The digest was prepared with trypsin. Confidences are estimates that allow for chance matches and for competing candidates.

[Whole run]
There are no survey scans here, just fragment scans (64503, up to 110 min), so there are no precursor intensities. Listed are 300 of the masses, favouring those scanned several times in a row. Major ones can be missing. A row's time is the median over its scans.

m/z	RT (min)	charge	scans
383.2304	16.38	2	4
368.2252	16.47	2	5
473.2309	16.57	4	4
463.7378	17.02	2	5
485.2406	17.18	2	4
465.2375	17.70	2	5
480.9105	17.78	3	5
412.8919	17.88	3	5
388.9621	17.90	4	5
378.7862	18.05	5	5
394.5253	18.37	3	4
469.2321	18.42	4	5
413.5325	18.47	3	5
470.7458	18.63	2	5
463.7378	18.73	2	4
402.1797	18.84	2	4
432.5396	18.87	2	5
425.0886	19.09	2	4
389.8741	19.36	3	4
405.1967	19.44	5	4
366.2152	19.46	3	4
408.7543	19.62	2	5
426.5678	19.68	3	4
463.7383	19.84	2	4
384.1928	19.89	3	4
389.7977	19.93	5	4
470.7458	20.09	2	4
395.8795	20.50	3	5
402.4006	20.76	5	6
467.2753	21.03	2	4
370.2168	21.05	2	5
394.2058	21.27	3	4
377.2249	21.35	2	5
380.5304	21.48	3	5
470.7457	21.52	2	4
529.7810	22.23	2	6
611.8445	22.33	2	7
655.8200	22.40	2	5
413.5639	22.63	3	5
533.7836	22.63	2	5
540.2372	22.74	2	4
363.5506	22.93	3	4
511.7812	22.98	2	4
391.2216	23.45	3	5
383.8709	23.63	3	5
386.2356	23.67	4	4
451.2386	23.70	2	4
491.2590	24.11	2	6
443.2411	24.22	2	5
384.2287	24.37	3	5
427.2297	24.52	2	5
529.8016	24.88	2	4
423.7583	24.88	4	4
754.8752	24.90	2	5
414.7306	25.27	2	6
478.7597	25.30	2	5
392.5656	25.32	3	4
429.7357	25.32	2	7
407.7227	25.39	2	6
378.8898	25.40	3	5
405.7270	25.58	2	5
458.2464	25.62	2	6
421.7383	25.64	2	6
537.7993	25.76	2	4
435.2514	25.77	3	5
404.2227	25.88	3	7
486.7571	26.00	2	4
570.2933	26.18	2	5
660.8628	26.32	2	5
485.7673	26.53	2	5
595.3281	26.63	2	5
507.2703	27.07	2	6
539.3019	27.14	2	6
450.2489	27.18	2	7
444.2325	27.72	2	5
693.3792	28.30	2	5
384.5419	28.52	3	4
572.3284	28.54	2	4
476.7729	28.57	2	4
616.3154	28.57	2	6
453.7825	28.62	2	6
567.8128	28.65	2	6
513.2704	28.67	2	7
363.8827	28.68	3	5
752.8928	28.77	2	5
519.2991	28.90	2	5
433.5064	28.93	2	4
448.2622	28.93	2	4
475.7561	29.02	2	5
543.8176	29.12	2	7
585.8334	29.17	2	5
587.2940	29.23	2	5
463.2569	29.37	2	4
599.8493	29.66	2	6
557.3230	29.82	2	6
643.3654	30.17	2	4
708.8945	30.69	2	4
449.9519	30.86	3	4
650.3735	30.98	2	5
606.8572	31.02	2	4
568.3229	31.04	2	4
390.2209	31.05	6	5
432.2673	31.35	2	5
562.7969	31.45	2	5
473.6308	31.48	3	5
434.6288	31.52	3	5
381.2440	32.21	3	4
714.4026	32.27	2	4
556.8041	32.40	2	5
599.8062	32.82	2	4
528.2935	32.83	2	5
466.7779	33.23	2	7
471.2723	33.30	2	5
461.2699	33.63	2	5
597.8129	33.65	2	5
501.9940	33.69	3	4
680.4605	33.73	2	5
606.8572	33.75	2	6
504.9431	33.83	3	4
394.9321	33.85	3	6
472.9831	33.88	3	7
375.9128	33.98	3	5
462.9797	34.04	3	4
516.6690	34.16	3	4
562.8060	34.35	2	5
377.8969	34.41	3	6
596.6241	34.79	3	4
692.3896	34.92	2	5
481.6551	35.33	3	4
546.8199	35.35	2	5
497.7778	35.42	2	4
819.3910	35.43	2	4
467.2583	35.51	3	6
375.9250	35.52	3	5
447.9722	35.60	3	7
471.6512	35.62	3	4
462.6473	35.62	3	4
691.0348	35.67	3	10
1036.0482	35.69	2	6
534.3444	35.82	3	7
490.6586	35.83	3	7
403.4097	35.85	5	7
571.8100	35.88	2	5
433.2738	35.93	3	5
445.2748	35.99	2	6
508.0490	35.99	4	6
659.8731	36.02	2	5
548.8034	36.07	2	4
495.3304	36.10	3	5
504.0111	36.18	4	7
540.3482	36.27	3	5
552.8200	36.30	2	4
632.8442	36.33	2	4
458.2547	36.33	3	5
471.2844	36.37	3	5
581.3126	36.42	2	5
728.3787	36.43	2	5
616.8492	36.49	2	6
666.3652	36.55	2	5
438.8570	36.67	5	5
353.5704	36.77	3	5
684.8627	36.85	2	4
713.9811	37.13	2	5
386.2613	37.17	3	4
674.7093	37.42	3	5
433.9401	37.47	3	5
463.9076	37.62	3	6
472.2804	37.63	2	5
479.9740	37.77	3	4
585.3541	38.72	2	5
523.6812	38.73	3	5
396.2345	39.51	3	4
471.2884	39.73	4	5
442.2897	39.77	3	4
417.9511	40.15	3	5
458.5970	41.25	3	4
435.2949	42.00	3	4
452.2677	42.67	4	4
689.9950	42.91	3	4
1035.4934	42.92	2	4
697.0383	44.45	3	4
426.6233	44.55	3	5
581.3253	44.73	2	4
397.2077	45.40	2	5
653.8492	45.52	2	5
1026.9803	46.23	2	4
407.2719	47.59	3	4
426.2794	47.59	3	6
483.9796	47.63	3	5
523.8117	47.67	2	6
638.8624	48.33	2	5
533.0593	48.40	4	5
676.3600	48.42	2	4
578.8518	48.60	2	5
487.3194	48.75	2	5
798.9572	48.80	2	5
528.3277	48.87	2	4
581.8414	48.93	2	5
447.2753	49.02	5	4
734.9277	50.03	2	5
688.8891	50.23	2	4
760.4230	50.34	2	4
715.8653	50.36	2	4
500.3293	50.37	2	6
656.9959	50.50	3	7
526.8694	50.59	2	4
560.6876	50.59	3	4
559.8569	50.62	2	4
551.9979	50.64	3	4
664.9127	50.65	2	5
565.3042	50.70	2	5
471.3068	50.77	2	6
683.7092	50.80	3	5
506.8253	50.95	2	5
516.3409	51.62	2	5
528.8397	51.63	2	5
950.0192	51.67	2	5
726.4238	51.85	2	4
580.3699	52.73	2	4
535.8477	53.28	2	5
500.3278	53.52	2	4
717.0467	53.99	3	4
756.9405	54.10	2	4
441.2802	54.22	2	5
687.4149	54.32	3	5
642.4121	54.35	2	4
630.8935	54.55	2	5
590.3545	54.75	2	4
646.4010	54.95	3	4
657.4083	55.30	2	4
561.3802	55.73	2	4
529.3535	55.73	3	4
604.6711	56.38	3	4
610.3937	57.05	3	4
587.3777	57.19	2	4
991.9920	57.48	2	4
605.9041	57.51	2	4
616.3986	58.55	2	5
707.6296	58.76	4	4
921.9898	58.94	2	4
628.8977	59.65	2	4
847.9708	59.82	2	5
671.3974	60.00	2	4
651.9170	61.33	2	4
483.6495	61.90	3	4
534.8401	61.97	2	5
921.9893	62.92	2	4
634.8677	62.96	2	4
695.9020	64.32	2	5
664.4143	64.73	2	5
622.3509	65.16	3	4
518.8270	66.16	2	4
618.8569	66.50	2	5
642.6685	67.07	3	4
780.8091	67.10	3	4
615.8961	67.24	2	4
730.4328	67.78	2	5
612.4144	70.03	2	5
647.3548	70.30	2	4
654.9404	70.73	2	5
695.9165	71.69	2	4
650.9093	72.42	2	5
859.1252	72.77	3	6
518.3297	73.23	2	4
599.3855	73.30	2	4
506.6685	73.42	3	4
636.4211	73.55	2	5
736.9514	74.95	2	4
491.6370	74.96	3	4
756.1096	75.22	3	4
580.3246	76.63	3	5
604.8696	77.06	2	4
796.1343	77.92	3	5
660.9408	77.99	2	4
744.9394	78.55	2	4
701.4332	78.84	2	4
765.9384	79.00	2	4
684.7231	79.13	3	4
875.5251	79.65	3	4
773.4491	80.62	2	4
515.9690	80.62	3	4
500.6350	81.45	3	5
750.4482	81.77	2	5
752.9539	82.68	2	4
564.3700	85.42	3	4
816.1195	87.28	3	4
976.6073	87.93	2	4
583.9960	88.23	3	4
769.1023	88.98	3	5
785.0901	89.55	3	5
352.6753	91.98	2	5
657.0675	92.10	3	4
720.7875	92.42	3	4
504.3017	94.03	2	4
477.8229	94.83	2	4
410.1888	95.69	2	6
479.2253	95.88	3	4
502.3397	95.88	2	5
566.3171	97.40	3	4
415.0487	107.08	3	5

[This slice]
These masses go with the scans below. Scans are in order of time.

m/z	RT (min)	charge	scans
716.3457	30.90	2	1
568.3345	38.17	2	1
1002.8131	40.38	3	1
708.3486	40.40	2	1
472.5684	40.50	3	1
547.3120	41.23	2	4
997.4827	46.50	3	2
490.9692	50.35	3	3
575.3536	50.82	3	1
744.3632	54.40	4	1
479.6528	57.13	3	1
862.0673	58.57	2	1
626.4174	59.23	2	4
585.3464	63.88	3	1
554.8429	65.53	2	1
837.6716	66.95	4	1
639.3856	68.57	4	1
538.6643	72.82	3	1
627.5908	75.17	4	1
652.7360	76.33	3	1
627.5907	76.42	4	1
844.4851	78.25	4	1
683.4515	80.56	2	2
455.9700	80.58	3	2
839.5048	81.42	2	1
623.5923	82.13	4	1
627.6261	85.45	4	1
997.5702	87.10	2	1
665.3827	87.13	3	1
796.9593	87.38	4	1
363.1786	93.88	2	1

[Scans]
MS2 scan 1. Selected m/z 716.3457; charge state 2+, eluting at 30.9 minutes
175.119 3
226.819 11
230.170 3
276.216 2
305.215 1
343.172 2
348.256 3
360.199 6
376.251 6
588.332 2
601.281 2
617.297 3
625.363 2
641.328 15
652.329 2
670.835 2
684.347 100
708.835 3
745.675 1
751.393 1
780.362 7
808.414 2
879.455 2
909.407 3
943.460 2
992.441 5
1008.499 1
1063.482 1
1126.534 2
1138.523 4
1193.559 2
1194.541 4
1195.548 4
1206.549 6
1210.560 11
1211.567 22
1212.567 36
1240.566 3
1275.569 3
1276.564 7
Candidates:
1. [TMTpro]-AM[Oxidation]EYGAENAR (probable)
Fragment ions:
684.347	p-CH4SO++
780.362	y7
376.251	b1
360.199	y3
992.441	y9-CH4SO
348.256	a1
617.297	y6
909.407	y8
175.119	y1
588.332	b3-CH4SO
343.172	y3-NH3
808.414	b5-CH4SO
879.455	b6-CH4SO
943.460	b6
652.329	b3
1008.499	b7-CH4SO
751.393	b4-CH4SO
305.215	intact tag

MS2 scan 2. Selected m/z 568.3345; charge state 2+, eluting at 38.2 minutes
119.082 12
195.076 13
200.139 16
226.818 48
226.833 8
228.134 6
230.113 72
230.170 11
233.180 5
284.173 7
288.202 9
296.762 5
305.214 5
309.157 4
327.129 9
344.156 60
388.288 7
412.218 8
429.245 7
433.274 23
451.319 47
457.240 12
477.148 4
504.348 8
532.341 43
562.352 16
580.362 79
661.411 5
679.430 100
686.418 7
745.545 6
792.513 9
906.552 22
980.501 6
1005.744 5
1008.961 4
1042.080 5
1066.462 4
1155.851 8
Candidates:
1. TQNIVEK[TMTpro] (confident)
Fragment ions:
679.430	y3
580.362	y2
230.113	b2
344.156	b3
451.319	y1
906.552	y5
200.139	int NI-CO
562.352	y2-H2O
457.240	b4
792.513	y4
327.129	b3-NH3
429.245	a4
228.134	int NI
305.214	intact tag

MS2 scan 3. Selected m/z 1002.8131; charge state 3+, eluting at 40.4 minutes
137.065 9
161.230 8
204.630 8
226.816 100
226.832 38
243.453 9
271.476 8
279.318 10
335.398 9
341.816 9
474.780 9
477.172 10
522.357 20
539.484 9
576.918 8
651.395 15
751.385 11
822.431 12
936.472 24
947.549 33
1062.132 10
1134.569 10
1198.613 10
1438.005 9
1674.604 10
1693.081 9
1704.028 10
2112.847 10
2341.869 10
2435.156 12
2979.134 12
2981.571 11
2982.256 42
Candidates:
1. [TMTpro]-ASSNSANPTASESM[Oxidation]M[Oxidation]DAAPAQEAK[TMTpro] (probable)
Fragment ions:
947.549	y6
936.472	b7
522.357	y2
651.395	y3
822.431	b6
751.385	b5
1134.569	b9

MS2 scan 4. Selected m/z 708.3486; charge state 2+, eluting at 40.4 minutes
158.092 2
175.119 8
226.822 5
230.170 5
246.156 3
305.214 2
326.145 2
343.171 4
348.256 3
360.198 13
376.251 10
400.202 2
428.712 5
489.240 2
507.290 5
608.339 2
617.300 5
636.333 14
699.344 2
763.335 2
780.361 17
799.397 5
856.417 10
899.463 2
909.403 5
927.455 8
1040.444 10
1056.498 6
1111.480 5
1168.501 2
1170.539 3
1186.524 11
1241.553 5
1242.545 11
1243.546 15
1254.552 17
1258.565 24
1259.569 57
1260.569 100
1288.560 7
Against scan 1, this peptide measures about 15.99 Da lighter. The peaks in common include that scan's b1, y1, y3, y6, y7 and y8. Shifted by that mass: scan 1's b3 to 636.333, b6 to 927.455.
Candidates:
1. [TMTpro]-AMEYGAENAR (confident)
Fragment ions:
780.361	y7
636.333	b3
360.198	y3
1040.444	y9
856.417	b5
376.251	b1
175.119	y1
927.455	b6
1056.498	b7
617.300	y6
507.290	b2
799.397	b4
909.403	y8
343.171	y3-NH3
348.256	a1
246.156	y2
1170.539	b8
158.092	y1-NH3
763.335	y7-NH3
305.214	intact tag
608.339	a3
699.344	p-H2O++
489.240	y4
899.463	a6

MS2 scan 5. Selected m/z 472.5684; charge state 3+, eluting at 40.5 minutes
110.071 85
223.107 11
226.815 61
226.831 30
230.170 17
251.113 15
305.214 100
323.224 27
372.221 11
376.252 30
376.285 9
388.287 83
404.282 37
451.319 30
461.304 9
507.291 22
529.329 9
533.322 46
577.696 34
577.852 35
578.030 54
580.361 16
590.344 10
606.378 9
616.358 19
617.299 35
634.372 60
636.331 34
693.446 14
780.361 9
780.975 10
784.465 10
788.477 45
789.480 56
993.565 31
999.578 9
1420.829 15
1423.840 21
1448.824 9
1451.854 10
Same neutral mass as scan 4, at another charge and at about the same time. The peaks in common include scan 4's b1, b2, b3, y6 and y7.
Candidates:
1. [TMTpro]-AMEYGAENAR (probable)
Fragment ions:
305.214	intact tag
617.299	y6
636.331	b3
376.252	b1
507.291	b2
780.361	y7

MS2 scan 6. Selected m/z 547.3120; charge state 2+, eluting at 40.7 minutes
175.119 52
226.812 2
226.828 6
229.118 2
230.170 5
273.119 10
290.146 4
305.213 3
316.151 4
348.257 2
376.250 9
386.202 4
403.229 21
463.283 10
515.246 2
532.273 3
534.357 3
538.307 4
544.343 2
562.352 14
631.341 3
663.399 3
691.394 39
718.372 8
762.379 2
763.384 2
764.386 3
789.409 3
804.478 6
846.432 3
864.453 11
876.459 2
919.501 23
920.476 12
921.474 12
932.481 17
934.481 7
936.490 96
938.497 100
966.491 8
Candidates:
1. [TMTpro]-ASVEIDR (confident)
Fragment ions:
175.119	y1
691.394	b4
919.501	b6
403.229	y3
562.352	b3
463.283	b2
273.119	y2-NH3
376.250	b1
718.372	y6
804.478	b5
316.151	int SVE
538.307	p-H2O++
386.202	y3-NH3
290.146	y2
631.341	y5
663.399	a4
305.213	intact tag
534.357	a3
532.273	y4
348.257	a1
229.118	int VE
515.246	y4-NH3
544.343	b3-H2O

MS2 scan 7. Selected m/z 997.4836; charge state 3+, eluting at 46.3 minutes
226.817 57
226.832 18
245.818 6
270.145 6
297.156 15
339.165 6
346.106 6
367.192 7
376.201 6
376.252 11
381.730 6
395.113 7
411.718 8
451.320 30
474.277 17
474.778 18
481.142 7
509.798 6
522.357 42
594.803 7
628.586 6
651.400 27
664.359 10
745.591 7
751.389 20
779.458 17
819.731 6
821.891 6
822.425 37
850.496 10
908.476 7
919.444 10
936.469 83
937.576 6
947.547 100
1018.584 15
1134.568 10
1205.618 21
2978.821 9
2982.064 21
Compared with scan 3, this peptide measures about 15.99 Da lighter. The peaks in common include scan 3's b5, b6, b7, b9, y2, y3 and y6.
Candidates:
1. [TMTpro]-ASSNSANPTASESMM[Oxidation]DAAPAQEAK[TMTpro] (possible)
2. [TMTpro]-ASSNSANPTASESM[Oxidation]MDAAPAQEAK[TMTpro] (possible)
Localization is not certain.
Fragment ions (best match):
947.547	y6
936.469	b7
522.357	y2
822.425	b6
451.320	y1
651.400	y3
1205.618	b10
751.389	b5
474.778	y6++ 13C
474.277	y6++
779.458	y4
1018.584	y7
297.156	int PAQ
376.252	b1
1134.568	b9
919.444	b7-NH3
850.496	y5
664.359	b4
481.142	int SMM[Oxidation]D
908.476	a7
509.798	y7++
270.145	int PTA

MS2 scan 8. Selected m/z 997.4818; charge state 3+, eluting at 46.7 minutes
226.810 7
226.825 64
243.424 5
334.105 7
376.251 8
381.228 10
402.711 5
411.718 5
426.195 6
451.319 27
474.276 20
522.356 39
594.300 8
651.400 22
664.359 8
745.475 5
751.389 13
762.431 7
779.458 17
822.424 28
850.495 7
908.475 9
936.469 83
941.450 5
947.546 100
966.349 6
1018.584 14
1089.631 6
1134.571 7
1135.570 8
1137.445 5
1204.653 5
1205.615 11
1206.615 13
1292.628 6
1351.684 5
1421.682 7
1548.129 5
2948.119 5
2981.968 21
Compared with scan 3, the neutral mass is about 15.99 Da lighter. The peaks in common include that scan's b5, b6, b7, b9, y2, y3 and y6.
Candidates:
1. [TMTpro]-ASSNSANPTASESMM[Oxidation]DAAPAQEAK[TMTpro] (probable)
2. [TMTpro]-ASSNSANPTASESM[Oxidation]MDAAPAQEAK[TMTpro] (unlikely)
Localization is not certain.
Fragment ions (best match):
947.546	y6
936.469	b7
522.356	y2
822.424	b6
451.319	y1
651.400	y3
474.276	y6++
779.458	y4
1018.584	y7
751.389	b5
1206.615	b10 13C
1205.615	b10
381.228	y4-H2O++
908.475	a7
1135.570	b9 13C
664.359	b4
376.251	b1
762.431	y4-NH3
850.495	y5
1421.682	b12
334.105	int M[Oxidation]DA
1134.571	b9
1089.631	y8
426.195	int PAQE
1292.628	b11
1351.684	y10
1204.653	y9

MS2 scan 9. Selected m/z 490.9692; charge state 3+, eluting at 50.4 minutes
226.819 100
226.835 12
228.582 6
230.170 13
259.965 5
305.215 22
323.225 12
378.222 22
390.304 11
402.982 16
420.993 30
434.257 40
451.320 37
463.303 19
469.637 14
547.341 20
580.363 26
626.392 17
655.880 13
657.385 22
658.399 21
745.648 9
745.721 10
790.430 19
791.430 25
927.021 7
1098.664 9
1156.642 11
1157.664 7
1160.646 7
Candidates: unassigned

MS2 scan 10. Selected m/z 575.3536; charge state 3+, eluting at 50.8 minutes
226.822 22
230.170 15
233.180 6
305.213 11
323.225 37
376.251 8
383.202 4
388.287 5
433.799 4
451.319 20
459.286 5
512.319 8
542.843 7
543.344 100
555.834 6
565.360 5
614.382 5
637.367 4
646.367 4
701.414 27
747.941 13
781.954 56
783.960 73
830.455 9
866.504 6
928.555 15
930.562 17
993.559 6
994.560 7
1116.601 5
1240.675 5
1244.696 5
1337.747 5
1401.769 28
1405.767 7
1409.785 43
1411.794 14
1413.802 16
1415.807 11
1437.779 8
Candidates:
1. [TMTpro]-AASGK[TMTpro]SYK[TMTpro] (possible)
Fragment ions:
701.414	y3
451.319	y1
305.213	intact tag
512.319	b5++
376.251	b1
555.834	b6++
614.382	y2
637.367	b7++

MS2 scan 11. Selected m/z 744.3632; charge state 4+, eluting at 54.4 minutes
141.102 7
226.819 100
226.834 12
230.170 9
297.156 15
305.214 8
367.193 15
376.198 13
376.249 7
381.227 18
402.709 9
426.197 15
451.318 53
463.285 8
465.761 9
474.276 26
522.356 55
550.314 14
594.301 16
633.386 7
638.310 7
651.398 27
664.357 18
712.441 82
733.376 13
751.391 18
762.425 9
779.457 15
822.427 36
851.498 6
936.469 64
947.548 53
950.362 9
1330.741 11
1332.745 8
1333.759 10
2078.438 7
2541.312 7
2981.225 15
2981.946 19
Compared with scan 8, this peptide measures about 16.00 Da lighter. The peaks in common include scan 8's b6, b7, y1, y2, y3, y4, y6 and y6++.
Candidates:
1. [TMTpro]-ASSNSANPTASESMMDAAPAQEAK[TMTpro] (confident)
Fragment ions:
936.469	b7
522.356	y2
451.318	y1
947.548	y6
822.427	b6
651.398	y3
474.276	y6++
381.227	y4-H2O++
751.391	b5
664.357	b4
297.156	int PAQ
779.457	y4
426.197	int PAQE
550.314	b3
733.376	b5-H2O
762.425	y4-NH3
465.761	y6-NH3++
463.285	b2
305.214	intact tag
376.249	b1
633.386	y3-H2O

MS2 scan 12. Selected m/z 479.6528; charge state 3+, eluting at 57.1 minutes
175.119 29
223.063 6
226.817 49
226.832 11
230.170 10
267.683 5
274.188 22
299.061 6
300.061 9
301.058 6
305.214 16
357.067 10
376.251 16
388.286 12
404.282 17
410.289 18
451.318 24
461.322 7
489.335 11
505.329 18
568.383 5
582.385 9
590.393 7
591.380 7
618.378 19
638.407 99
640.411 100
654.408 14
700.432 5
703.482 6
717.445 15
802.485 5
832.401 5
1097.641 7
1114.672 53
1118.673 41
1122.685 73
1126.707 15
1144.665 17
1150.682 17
Candidates: no peptide assigned

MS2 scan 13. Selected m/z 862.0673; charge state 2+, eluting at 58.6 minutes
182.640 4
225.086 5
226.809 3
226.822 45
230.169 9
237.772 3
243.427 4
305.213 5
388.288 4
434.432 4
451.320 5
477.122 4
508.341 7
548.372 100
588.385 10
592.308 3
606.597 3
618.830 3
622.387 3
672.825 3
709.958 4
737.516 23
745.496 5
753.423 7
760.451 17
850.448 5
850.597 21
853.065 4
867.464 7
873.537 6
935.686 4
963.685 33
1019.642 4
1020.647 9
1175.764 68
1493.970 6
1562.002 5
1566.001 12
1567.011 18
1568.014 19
Candidates:
1. [TMTpro]-K[TMTpro]ILPDPK[TMTpro] (probable)
Fragment ions:
548.372	y2
1175.764	b5
963.685	b3
737.516	b1
850.597	b2
760.451	y4
588.385	b5++
873.537	y5
451.320	y1
305.213	intact tag
853.065	p-H2O++
935.686	a3

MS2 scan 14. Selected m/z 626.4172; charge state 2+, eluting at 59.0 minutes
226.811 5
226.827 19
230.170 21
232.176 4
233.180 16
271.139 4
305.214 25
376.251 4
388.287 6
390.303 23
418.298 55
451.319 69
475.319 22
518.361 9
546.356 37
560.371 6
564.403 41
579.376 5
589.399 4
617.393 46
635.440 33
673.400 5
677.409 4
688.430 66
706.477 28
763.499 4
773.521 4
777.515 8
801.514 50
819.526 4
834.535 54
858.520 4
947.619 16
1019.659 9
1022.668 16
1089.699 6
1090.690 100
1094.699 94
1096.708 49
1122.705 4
Candidates:
1. [TMTpro]-LGAAAIK[TMTpro] (confident)
Fragment ions:
451.319	y1
688.430	b5
418.298	b1
834.535	y6
801.514	b6
617.393	b4
564.403	y2
546.356	b3
635.440	y3
706.477	y4
305.214	intact tag
390.303	a1
475.319	b2
518.361	a3
777.515	y5
589.399	a4
271.139	int GAAA
773.521	a6

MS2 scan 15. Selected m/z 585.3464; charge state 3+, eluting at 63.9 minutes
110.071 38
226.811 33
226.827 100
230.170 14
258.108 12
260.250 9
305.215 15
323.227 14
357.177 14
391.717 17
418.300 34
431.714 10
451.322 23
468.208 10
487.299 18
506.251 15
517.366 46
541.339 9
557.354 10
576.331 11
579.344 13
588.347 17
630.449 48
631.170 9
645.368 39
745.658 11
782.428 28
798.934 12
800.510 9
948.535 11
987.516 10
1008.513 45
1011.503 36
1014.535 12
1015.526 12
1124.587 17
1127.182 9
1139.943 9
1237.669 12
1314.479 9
Candidates:
1. [TMTpro]-LVIIGGDHGTAGAIR (confident)
Fragment ions:
630.449	b3
517.366	b2
645.368	y7
110.071	imm. H
1011.503	y11
418.300	b1
782.428	y8
487.299	y5
391.717	y8++
588.347	y6
1124.587	y12
305.215	intact tag
506.251	y11++
579.344	p-H2O+++
1237.669	y13

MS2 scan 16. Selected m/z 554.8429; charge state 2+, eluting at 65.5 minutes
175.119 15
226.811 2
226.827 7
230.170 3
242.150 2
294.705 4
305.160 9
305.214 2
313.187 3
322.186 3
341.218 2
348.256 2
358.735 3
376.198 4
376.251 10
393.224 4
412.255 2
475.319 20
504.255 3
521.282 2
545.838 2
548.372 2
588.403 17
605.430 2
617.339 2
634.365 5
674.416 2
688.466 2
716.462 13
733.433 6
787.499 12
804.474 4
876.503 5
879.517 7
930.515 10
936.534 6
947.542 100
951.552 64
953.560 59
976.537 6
Candidates:
1. [TMTpro]-AVLQAFR (confident)
Fragment ions:
475.319	b2
588.403	b3
175.119	y1
716.462	b4
787.499	b5
376.251	b1
305.160	y2-NH3
733.433	y6
634.365	y5
376.198	y3-NH3
393.224	y3
322.186	y2
504.255	y4-NH3
313.187	int LQA
521.282	y4
348.256	a1
341.218	int VLQ
305.214	intact tag
688.466	a4
412.255	int VLQA
545.838	p-H2O++
617.339	y5-NH3

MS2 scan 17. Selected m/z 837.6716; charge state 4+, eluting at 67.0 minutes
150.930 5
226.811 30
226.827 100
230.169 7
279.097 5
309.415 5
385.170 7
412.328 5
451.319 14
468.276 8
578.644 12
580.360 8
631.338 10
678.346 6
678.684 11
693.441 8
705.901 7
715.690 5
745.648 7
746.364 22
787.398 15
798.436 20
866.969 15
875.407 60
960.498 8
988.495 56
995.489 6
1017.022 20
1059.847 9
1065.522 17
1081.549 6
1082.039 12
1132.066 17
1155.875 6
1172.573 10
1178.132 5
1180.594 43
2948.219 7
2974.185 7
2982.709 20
Candidates:
1. [TMTpro]-YYDELPTEGNEHGQAFRDVELEK[TMTpro] (confident)
Fragment ions:
875.407	b4
988.495	b5
1180.594	y18++
746.364	b3
1017.022	y15++
798.436	y11++
1132.066	y17++
866.969	y12++
787.398	y18+++
451.319	y1
678.684	y15+++ 13C
631.338	b2
468.276	b1
693.441	y3
580.360	y2
960.498	a5
705.901	y9++
385.170	int PTEG
1081.549	y16++
678.346	y15+++
279.097	int YD

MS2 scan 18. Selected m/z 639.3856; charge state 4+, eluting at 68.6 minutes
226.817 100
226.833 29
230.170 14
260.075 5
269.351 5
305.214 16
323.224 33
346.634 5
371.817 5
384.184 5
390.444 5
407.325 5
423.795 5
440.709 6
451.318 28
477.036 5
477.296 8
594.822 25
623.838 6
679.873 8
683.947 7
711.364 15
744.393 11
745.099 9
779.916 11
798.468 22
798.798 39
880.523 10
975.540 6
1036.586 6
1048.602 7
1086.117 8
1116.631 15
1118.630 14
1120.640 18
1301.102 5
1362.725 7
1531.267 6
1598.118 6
Candidates: none found

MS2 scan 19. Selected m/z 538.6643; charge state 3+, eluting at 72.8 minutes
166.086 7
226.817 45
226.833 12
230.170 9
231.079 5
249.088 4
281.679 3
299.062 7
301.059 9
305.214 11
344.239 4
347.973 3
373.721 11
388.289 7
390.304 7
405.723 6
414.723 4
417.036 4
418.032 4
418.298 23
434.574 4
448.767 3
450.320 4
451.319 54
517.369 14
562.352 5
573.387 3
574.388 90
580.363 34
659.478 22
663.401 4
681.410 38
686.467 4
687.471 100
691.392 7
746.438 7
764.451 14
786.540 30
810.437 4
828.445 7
Candidates:
1. [TMTpro]-LVGLVM[Oxidation]TEK[TMTpro] (confident)
Fragment ions:
687.471	b4
574.388	b3
451.319	y1
681.410	y3
580.363	y2
786.540	b5
418.298	b1
659.478	a4
517.369	b2
764.451	y4-CH4SO
305.214	intact tag
828.445	y4
390.304	a1
405.723	y4-H2O++
562.352	y2-H2O
231.079	int M[Oxidation]T-H2O
663.401	y3-H2O
810.437	y4-H2O
249.088	int M[Oxidation]T
414.723	y4++
281.679	y2-H2O++

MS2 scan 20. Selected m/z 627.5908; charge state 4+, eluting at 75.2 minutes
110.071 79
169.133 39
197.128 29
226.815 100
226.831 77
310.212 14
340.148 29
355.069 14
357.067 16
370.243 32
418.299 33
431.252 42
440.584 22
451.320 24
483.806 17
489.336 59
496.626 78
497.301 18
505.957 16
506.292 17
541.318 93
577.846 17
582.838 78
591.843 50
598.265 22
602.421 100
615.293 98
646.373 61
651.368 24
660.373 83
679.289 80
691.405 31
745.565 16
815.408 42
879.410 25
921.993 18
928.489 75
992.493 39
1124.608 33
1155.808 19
Candidates:
1. [TMTpro]-IAIHLNDTHPVLSIPEMM[Oxidation]R (possible)
2. [TMTpro]-IAIHLNDTHPVLSIPEM[Oxidation]MR (possible)
Localization is not certain.
Fragment ions (best match):
602.421	b3
615.293	y5-CH4SO
541.318	b7++
660.373	b9++
679.289	y5
110.071	imm. H
582.838	b8-H2O++
928.489	y8-CH4SO
489.336	b2
591.843	b8++
815.408	y7-CH4SO
169.133	int PV-CO
992.493	y8
418.299	b1
1124.608	y10-CH4SO
370.243	b4++
197.128	int PV
340.148	y5++
879.410	y7
651.368	b9-H2O++
440.584	b9+++
483.806	b6++
506.292	b11+++ 13C
505.957	b11+++
310.212	int PVL

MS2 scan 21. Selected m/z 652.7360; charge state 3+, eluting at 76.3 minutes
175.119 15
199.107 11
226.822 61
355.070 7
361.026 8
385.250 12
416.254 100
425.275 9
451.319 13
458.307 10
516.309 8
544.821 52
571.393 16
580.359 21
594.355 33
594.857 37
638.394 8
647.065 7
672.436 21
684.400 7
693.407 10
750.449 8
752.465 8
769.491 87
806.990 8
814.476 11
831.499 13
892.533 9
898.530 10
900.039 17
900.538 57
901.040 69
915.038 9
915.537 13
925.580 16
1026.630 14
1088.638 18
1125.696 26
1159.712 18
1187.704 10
Candidates:
1. [TMTpro]-RLAADVTGVPTLLVAR (confident)
Fragment ions:
416.254	b5++
769.491	y7
544.821	b8++
594.857	b9++ 13C
594.355	b9++
1125.696	y11
672.436	y6
1088.638	b8
1159.712	a9
571.393	y5
925.580	y9
175.119	y1
1026.630	y10
831.499	b5
385.250	y7++
199.107	int PT
814.476	b5-NH3
458.307	y4
1187.704	b9
693.407	b11++
425.275	int PTLL
516.309	b7++
752.465	y7-NH3
684.400	b11-H2O++
647.065	p-NH3+++

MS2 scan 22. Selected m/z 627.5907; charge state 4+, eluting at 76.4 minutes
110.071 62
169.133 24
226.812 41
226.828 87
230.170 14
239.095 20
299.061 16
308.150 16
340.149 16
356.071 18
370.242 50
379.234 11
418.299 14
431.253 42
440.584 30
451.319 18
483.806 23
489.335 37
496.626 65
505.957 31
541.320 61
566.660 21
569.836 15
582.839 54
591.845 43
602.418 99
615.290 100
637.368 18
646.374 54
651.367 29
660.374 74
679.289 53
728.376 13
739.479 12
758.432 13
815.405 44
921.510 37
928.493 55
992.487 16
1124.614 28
Candidates:
1. [TMTpro]-IAIHLNDTHPVLSIPEMM[Oxidation]R (possible)
2. [TMTpro]-IAIHLNDTHPVLSIPEM[Oxidation]MR (possible)
Localization is not certain.
Fragment ions (best match):
615.290	y5-CH4SO
602.418	b3
660.374	b9++
110.071	imm. H
541.320	b7++
928.493	y8-CH4SO
582.839	b8-H2O++
679.289	y5
370.242	b4++
815.405	y7-CH4SO
591.845	b8++
489.335	b2
505.957	b11+++
440.584	b9+++
651.367	b9-H2O++
1124.614	y10-CH4SO
483.806	b6++
308.150	y5-CH4SO++
340.149	y5++
992.487	y8
418.299	b1
728.376	y6-CH4SO
758.432	b11++
739.479	b4

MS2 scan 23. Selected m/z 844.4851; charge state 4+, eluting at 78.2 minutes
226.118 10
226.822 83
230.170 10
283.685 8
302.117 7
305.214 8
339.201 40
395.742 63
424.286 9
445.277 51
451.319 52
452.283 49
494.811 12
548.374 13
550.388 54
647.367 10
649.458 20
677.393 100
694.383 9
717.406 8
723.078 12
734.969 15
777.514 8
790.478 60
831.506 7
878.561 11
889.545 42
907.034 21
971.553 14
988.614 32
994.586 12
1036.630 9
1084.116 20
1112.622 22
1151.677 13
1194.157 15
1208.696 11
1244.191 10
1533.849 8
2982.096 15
Candidates:
1. [TMTpro]-FPQIVVYGPQETQDK[TMTpro]GTTQVVK[TMTpro] (confident)
Fragment ions:
677.393	b3
790.478	b4
550.388	y2
451.319	y1
452.283	b1
889.545	b5
339.201	int PQI
988.614	b6
1112.622	y15++
907.034	y11++
649.458	y3
1084.116	y14++
734.969	y8++
1194.157	y16++
971.553	y12++
1151.677	b7
723.078	y14+++
1208.696	b8
878.561	y5
226.118	int PQ
1036.630	y7
424.286	a1
305.214	intact tag
777.514	y4

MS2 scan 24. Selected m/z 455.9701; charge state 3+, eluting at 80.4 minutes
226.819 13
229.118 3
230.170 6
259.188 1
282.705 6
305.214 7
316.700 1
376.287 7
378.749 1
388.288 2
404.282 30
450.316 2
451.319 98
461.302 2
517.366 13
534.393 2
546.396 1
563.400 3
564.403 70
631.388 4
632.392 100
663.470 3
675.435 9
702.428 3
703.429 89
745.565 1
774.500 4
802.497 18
Candidates:
1. [TMTpro]-VLDAVLK[TMTpro] (confident)
Fragment ions:
632.392	b3
451.319	y1
703.429	b4
564.403	y2
404.282	b1
802.497	b5
517.366	b2
675.435	a4
376.287	a1
305.214	intact tag
282.705	y2++
774.500	a5
663.470	y3
229.118	int LD
546.396	y2-H2O

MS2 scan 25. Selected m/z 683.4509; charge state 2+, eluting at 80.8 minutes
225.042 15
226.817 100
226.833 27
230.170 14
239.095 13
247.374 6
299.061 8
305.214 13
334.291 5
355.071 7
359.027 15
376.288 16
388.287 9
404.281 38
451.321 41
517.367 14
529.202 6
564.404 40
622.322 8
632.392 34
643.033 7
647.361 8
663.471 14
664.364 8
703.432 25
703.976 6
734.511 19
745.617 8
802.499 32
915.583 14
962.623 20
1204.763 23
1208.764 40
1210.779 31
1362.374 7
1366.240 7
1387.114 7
Same neutral mass as scan 24, at another charge and at about the same time. Recurring here: that scan's b1, b2, b3, b4, b5, y1, y2 and y3.
Candidates:
1. [TMTpro]-VLDAVLK[TMTpro] (confident)
Fragment ions:
451.321	y1
564.404	y2
404.281	b1
632.392	b3
802.499	b5
703.432	b4
962.623	y6
734.511	y4
376.288	a1
517.367	b2
915.583	b6
663.471	y3
305.214	intact tag

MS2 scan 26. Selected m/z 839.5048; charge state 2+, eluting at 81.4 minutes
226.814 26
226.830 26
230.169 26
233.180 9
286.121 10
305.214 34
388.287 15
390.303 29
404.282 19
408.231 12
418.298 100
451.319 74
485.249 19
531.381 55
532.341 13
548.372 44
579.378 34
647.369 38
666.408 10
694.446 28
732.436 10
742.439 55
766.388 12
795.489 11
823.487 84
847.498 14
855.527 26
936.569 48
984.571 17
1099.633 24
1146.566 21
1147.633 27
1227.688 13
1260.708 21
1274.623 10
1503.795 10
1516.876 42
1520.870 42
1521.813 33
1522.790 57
Candidates:
1. [TMTpro]-LIYEIYQK[TMTpro] (confident)
Fragment ions:
418.298	b1
823.487	b4
451.319	y1
742.439	y3
531.381	b2
936.569	b5
579.378	y2
305.214	intact tag
390.303	a1
694.446	b3
1147.633	y6
855.527	y4
1099.633	b6
1260.708	y7
984.571	y5
1227.688	b7
795.489	a4

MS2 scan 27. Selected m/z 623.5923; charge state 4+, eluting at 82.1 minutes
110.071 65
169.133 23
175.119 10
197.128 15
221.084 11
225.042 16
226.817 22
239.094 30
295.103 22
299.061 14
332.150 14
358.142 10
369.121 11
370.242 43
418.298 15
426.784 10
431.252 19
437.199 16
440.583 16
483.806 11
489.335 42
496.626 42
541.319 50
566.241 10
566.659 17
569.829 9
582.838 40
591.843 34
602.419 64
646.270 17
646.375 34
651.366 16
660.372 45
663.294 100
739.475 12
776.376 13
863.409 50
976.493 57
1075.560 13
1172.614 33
Candidates:
1. [TMTpro]-IAIHLNDTHPVLSIPEMMR (confident)
Fragment ions:
663.294	y5
110.071	imm. H
602.419	b3
976.493	y8
863.409	y7
541.319	b7++
660.372	b9++
370.242	b4++
489.335	b2
582.838	b8-H2O++
591.843	b8++
1172.614	y10
169.133	int PV-CO
646.270	y5-NH3
651.366	b9-H2O++
440.583	b9+++
437.199	y3
197.128	int PV
418.298	b1
332.150	y5++
776.376	y6
1075.560	y9
739.475	b4
483.806	b6++
175.119	y1
426.784	b5++
566.241	y4
358.142	int PEM

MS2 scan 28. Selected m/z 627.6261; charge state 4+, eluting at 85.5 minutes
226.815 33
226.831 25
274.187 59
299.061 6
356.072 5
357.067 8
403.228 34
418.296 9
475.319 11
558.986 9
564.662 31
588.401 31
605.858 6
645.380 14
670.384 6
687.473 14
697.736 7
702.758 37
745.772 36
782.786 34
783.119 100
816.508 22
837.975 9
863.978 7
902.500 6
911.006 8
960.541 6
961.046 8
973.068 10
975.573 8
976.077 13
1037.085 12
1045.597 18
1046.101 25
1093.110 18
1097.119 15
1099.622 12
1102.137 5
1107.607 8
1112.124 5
Candidates:
1. [TMTpro]-LGLVEPVRELFK[TMTpro]DEVR (confident)
Fragment ions:
274.187	y2
403.228	y3
564.662	y11+++
588.401	b3
1046.101	y15++ 13C
816.508	b5
1045.597	y15++
687.473	b4
1037.085	y15-NH3++
475.319	b2
418.296	b1
837.975	y11-NH3++
911.006	y12++
961.046	y13++ 13C
670.384	y8++
902.500	y12-NH3++
960.541	y13++
605.858	y7++

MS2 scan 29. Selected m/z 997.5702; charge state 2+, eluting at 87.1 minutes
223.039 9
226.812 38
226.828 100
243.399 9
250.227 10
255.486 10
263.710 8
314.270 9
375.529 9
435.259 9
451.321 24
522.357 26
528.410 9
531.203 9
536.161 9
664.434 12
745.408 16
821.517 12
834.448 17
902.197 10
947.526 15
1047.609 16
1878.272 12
Candidates:
1. [TMTpro]-QNWTIPEWLAK[TMTpro] (confident)
Fragment ions:
522.357	y2
451.321	y1
834.448	b4
1047.609	y6
947.526	b5
821.517	y4

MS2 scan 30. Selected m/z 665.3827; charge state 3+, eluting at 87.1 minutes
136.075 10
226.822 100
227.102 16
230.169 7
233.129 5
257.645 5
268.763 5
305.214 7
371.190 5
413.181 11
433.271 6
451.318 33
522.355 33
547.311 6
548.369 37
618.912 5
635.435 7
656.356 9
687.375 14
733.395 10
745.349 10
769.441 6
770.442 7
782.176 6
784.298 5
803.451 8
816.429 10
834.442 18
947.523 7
The same neutral mass as scan 29, at another charge and at about the same time. Recurring here: that scan's b4, b5, y1 and y2.
Candidates:
1. [TMTpro]-QNWTIPEWLAK[TMTpro] (confident)
Fragment ions:
451.318	y1
522.355	y2
834.442	b4
413.181	int PEW
816.429	b4-H2O
733.395	b3
947.523	b5
305.214	intact tag
635.435	y3
433.271	b1
547.311	b2

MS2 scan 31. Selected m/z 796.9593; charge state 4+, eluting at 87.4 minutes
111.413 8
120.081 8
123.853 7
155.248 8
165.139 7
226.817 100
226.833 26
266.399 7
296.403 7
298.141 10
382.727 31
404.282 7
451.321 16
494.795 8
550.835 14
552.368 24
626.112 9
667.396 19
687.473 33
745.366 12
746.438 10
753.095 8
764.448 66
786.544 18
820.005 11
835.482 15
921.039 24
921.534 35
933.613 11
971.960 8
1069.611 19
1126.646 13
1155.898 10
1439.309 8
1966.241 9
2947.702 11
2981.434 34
Candidates:
1. [TMTpro]-VIGIVFSDAK[TMTpro]DSPAELVAPDTK[TMTpro] (confident)
Fragment ions:
764.448	y4
921.534	b12++ 13C
687.473	b4
382.727	y4++
921.039	b12++
552.368	y2
1069.611	b15++
667.396	y3
786.544	b5
451.321	y1
835.482	y5
933.613	b6
820.005	b10++
298.141	int PAE
746.438	y4-H2O
120.081	imm. F
404.282	b1

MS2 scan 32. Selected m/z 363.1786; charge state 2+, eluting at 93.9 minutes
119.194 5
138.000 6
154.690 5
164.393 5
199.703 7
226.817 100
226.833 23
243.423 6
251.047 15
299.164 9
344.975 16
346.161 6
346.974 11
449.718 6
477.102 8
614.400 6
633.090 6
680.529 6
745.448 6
Candidates: unknown

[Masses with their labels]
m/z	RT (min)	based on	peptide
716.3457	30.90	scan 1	[TMTpro]-AM[Oxidation]EYGAENAR
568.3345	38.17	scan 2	TQNIVEK[TMTpro]
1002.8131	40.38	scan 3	[TMTpro]-ASSNSANPTASESM[Oxidation]M[Oxidation]DAAPAQEAK[TMTpro]
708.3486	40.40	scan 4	[TMTpro]-AMEYGAENAR
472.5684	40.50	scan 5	[TMTpro]-AMEYGAENAR
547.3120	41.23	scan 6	[TMTpro]-ASVEIDR
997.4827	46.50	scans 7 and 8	[TMTpro]-ASSNSANPTASESMM[Oxidation]DAAPAQEAK[TMTpro] (site uncertain)
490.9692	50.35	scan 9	unassigned
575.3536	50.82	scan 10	[TMTpro]-AASGK[TMTpro]SYK[TMTpro] (uncertain)
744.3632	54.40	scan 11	[TMTpro]-ASSNSANPTASESMMDAAPAQEAK[TMTpro]
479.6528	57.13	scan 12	unassigned
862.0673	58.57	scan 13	[TMTpro]-K[TMTpro]ILPDPK[TMTpro]
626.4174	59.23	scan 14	[TMTpro]-LGAAAIK[TMTpro]
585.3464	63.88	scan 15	[TMTpro]-LVIIGGDHGTAGAIR
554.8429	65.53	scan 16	[TMTpro]-AVLQAFR
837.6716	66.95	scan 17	[TMTpro]-YYDELPTEGNEHGQAFRDVELEK[TMTpro]
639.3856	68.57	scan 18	unassigned
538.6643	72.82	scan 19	[TMTpro]-LVGLVM[Oxidation]TEK[TMTpro]
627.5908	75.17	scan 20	[TMTpro]-IAIHLNDTHPVLSIPEMM[Oxidation]R (site uncertain)
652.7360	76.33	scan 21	[TMTpro]-RLAADVTGVPTLLVAR
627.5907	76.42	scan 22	[TMTpro]-IAIHLNDTHPVLSIPEMM[Oxidation]R (site uncertain)
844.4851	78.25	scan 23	[TMTpro]-FPQIVVYGPQETQDK[TMTpro]GTTQVVK[TMTpro]
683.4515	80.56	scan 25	[TMTpro]-VLDAVLK[TMTpro]
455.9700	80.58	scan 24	[TMTpro]-VLDAVLK[TMTpro]
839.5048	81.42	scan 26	[TMTpro]-LIYEIYQK[TMTpro]
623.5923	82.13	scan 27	[TMTpro]-IAIHLNDTHPVLSIPEMMR
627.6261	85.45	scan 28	[TMTpro]-LGLVEPVRELFK[TMTpro]DEVR
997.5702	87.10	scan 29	[TMTpro]-QNWTIPEWLAK[TMTpro]
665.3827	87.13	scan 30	[TMTpro]-QNWTIPEWLAK[TMTpro]
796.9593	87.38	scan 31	[TMTpro]-VIGIVFSDAK[TMTpro]DSPAELVAPDTK[TMTpro]
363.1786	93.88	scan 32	unassigned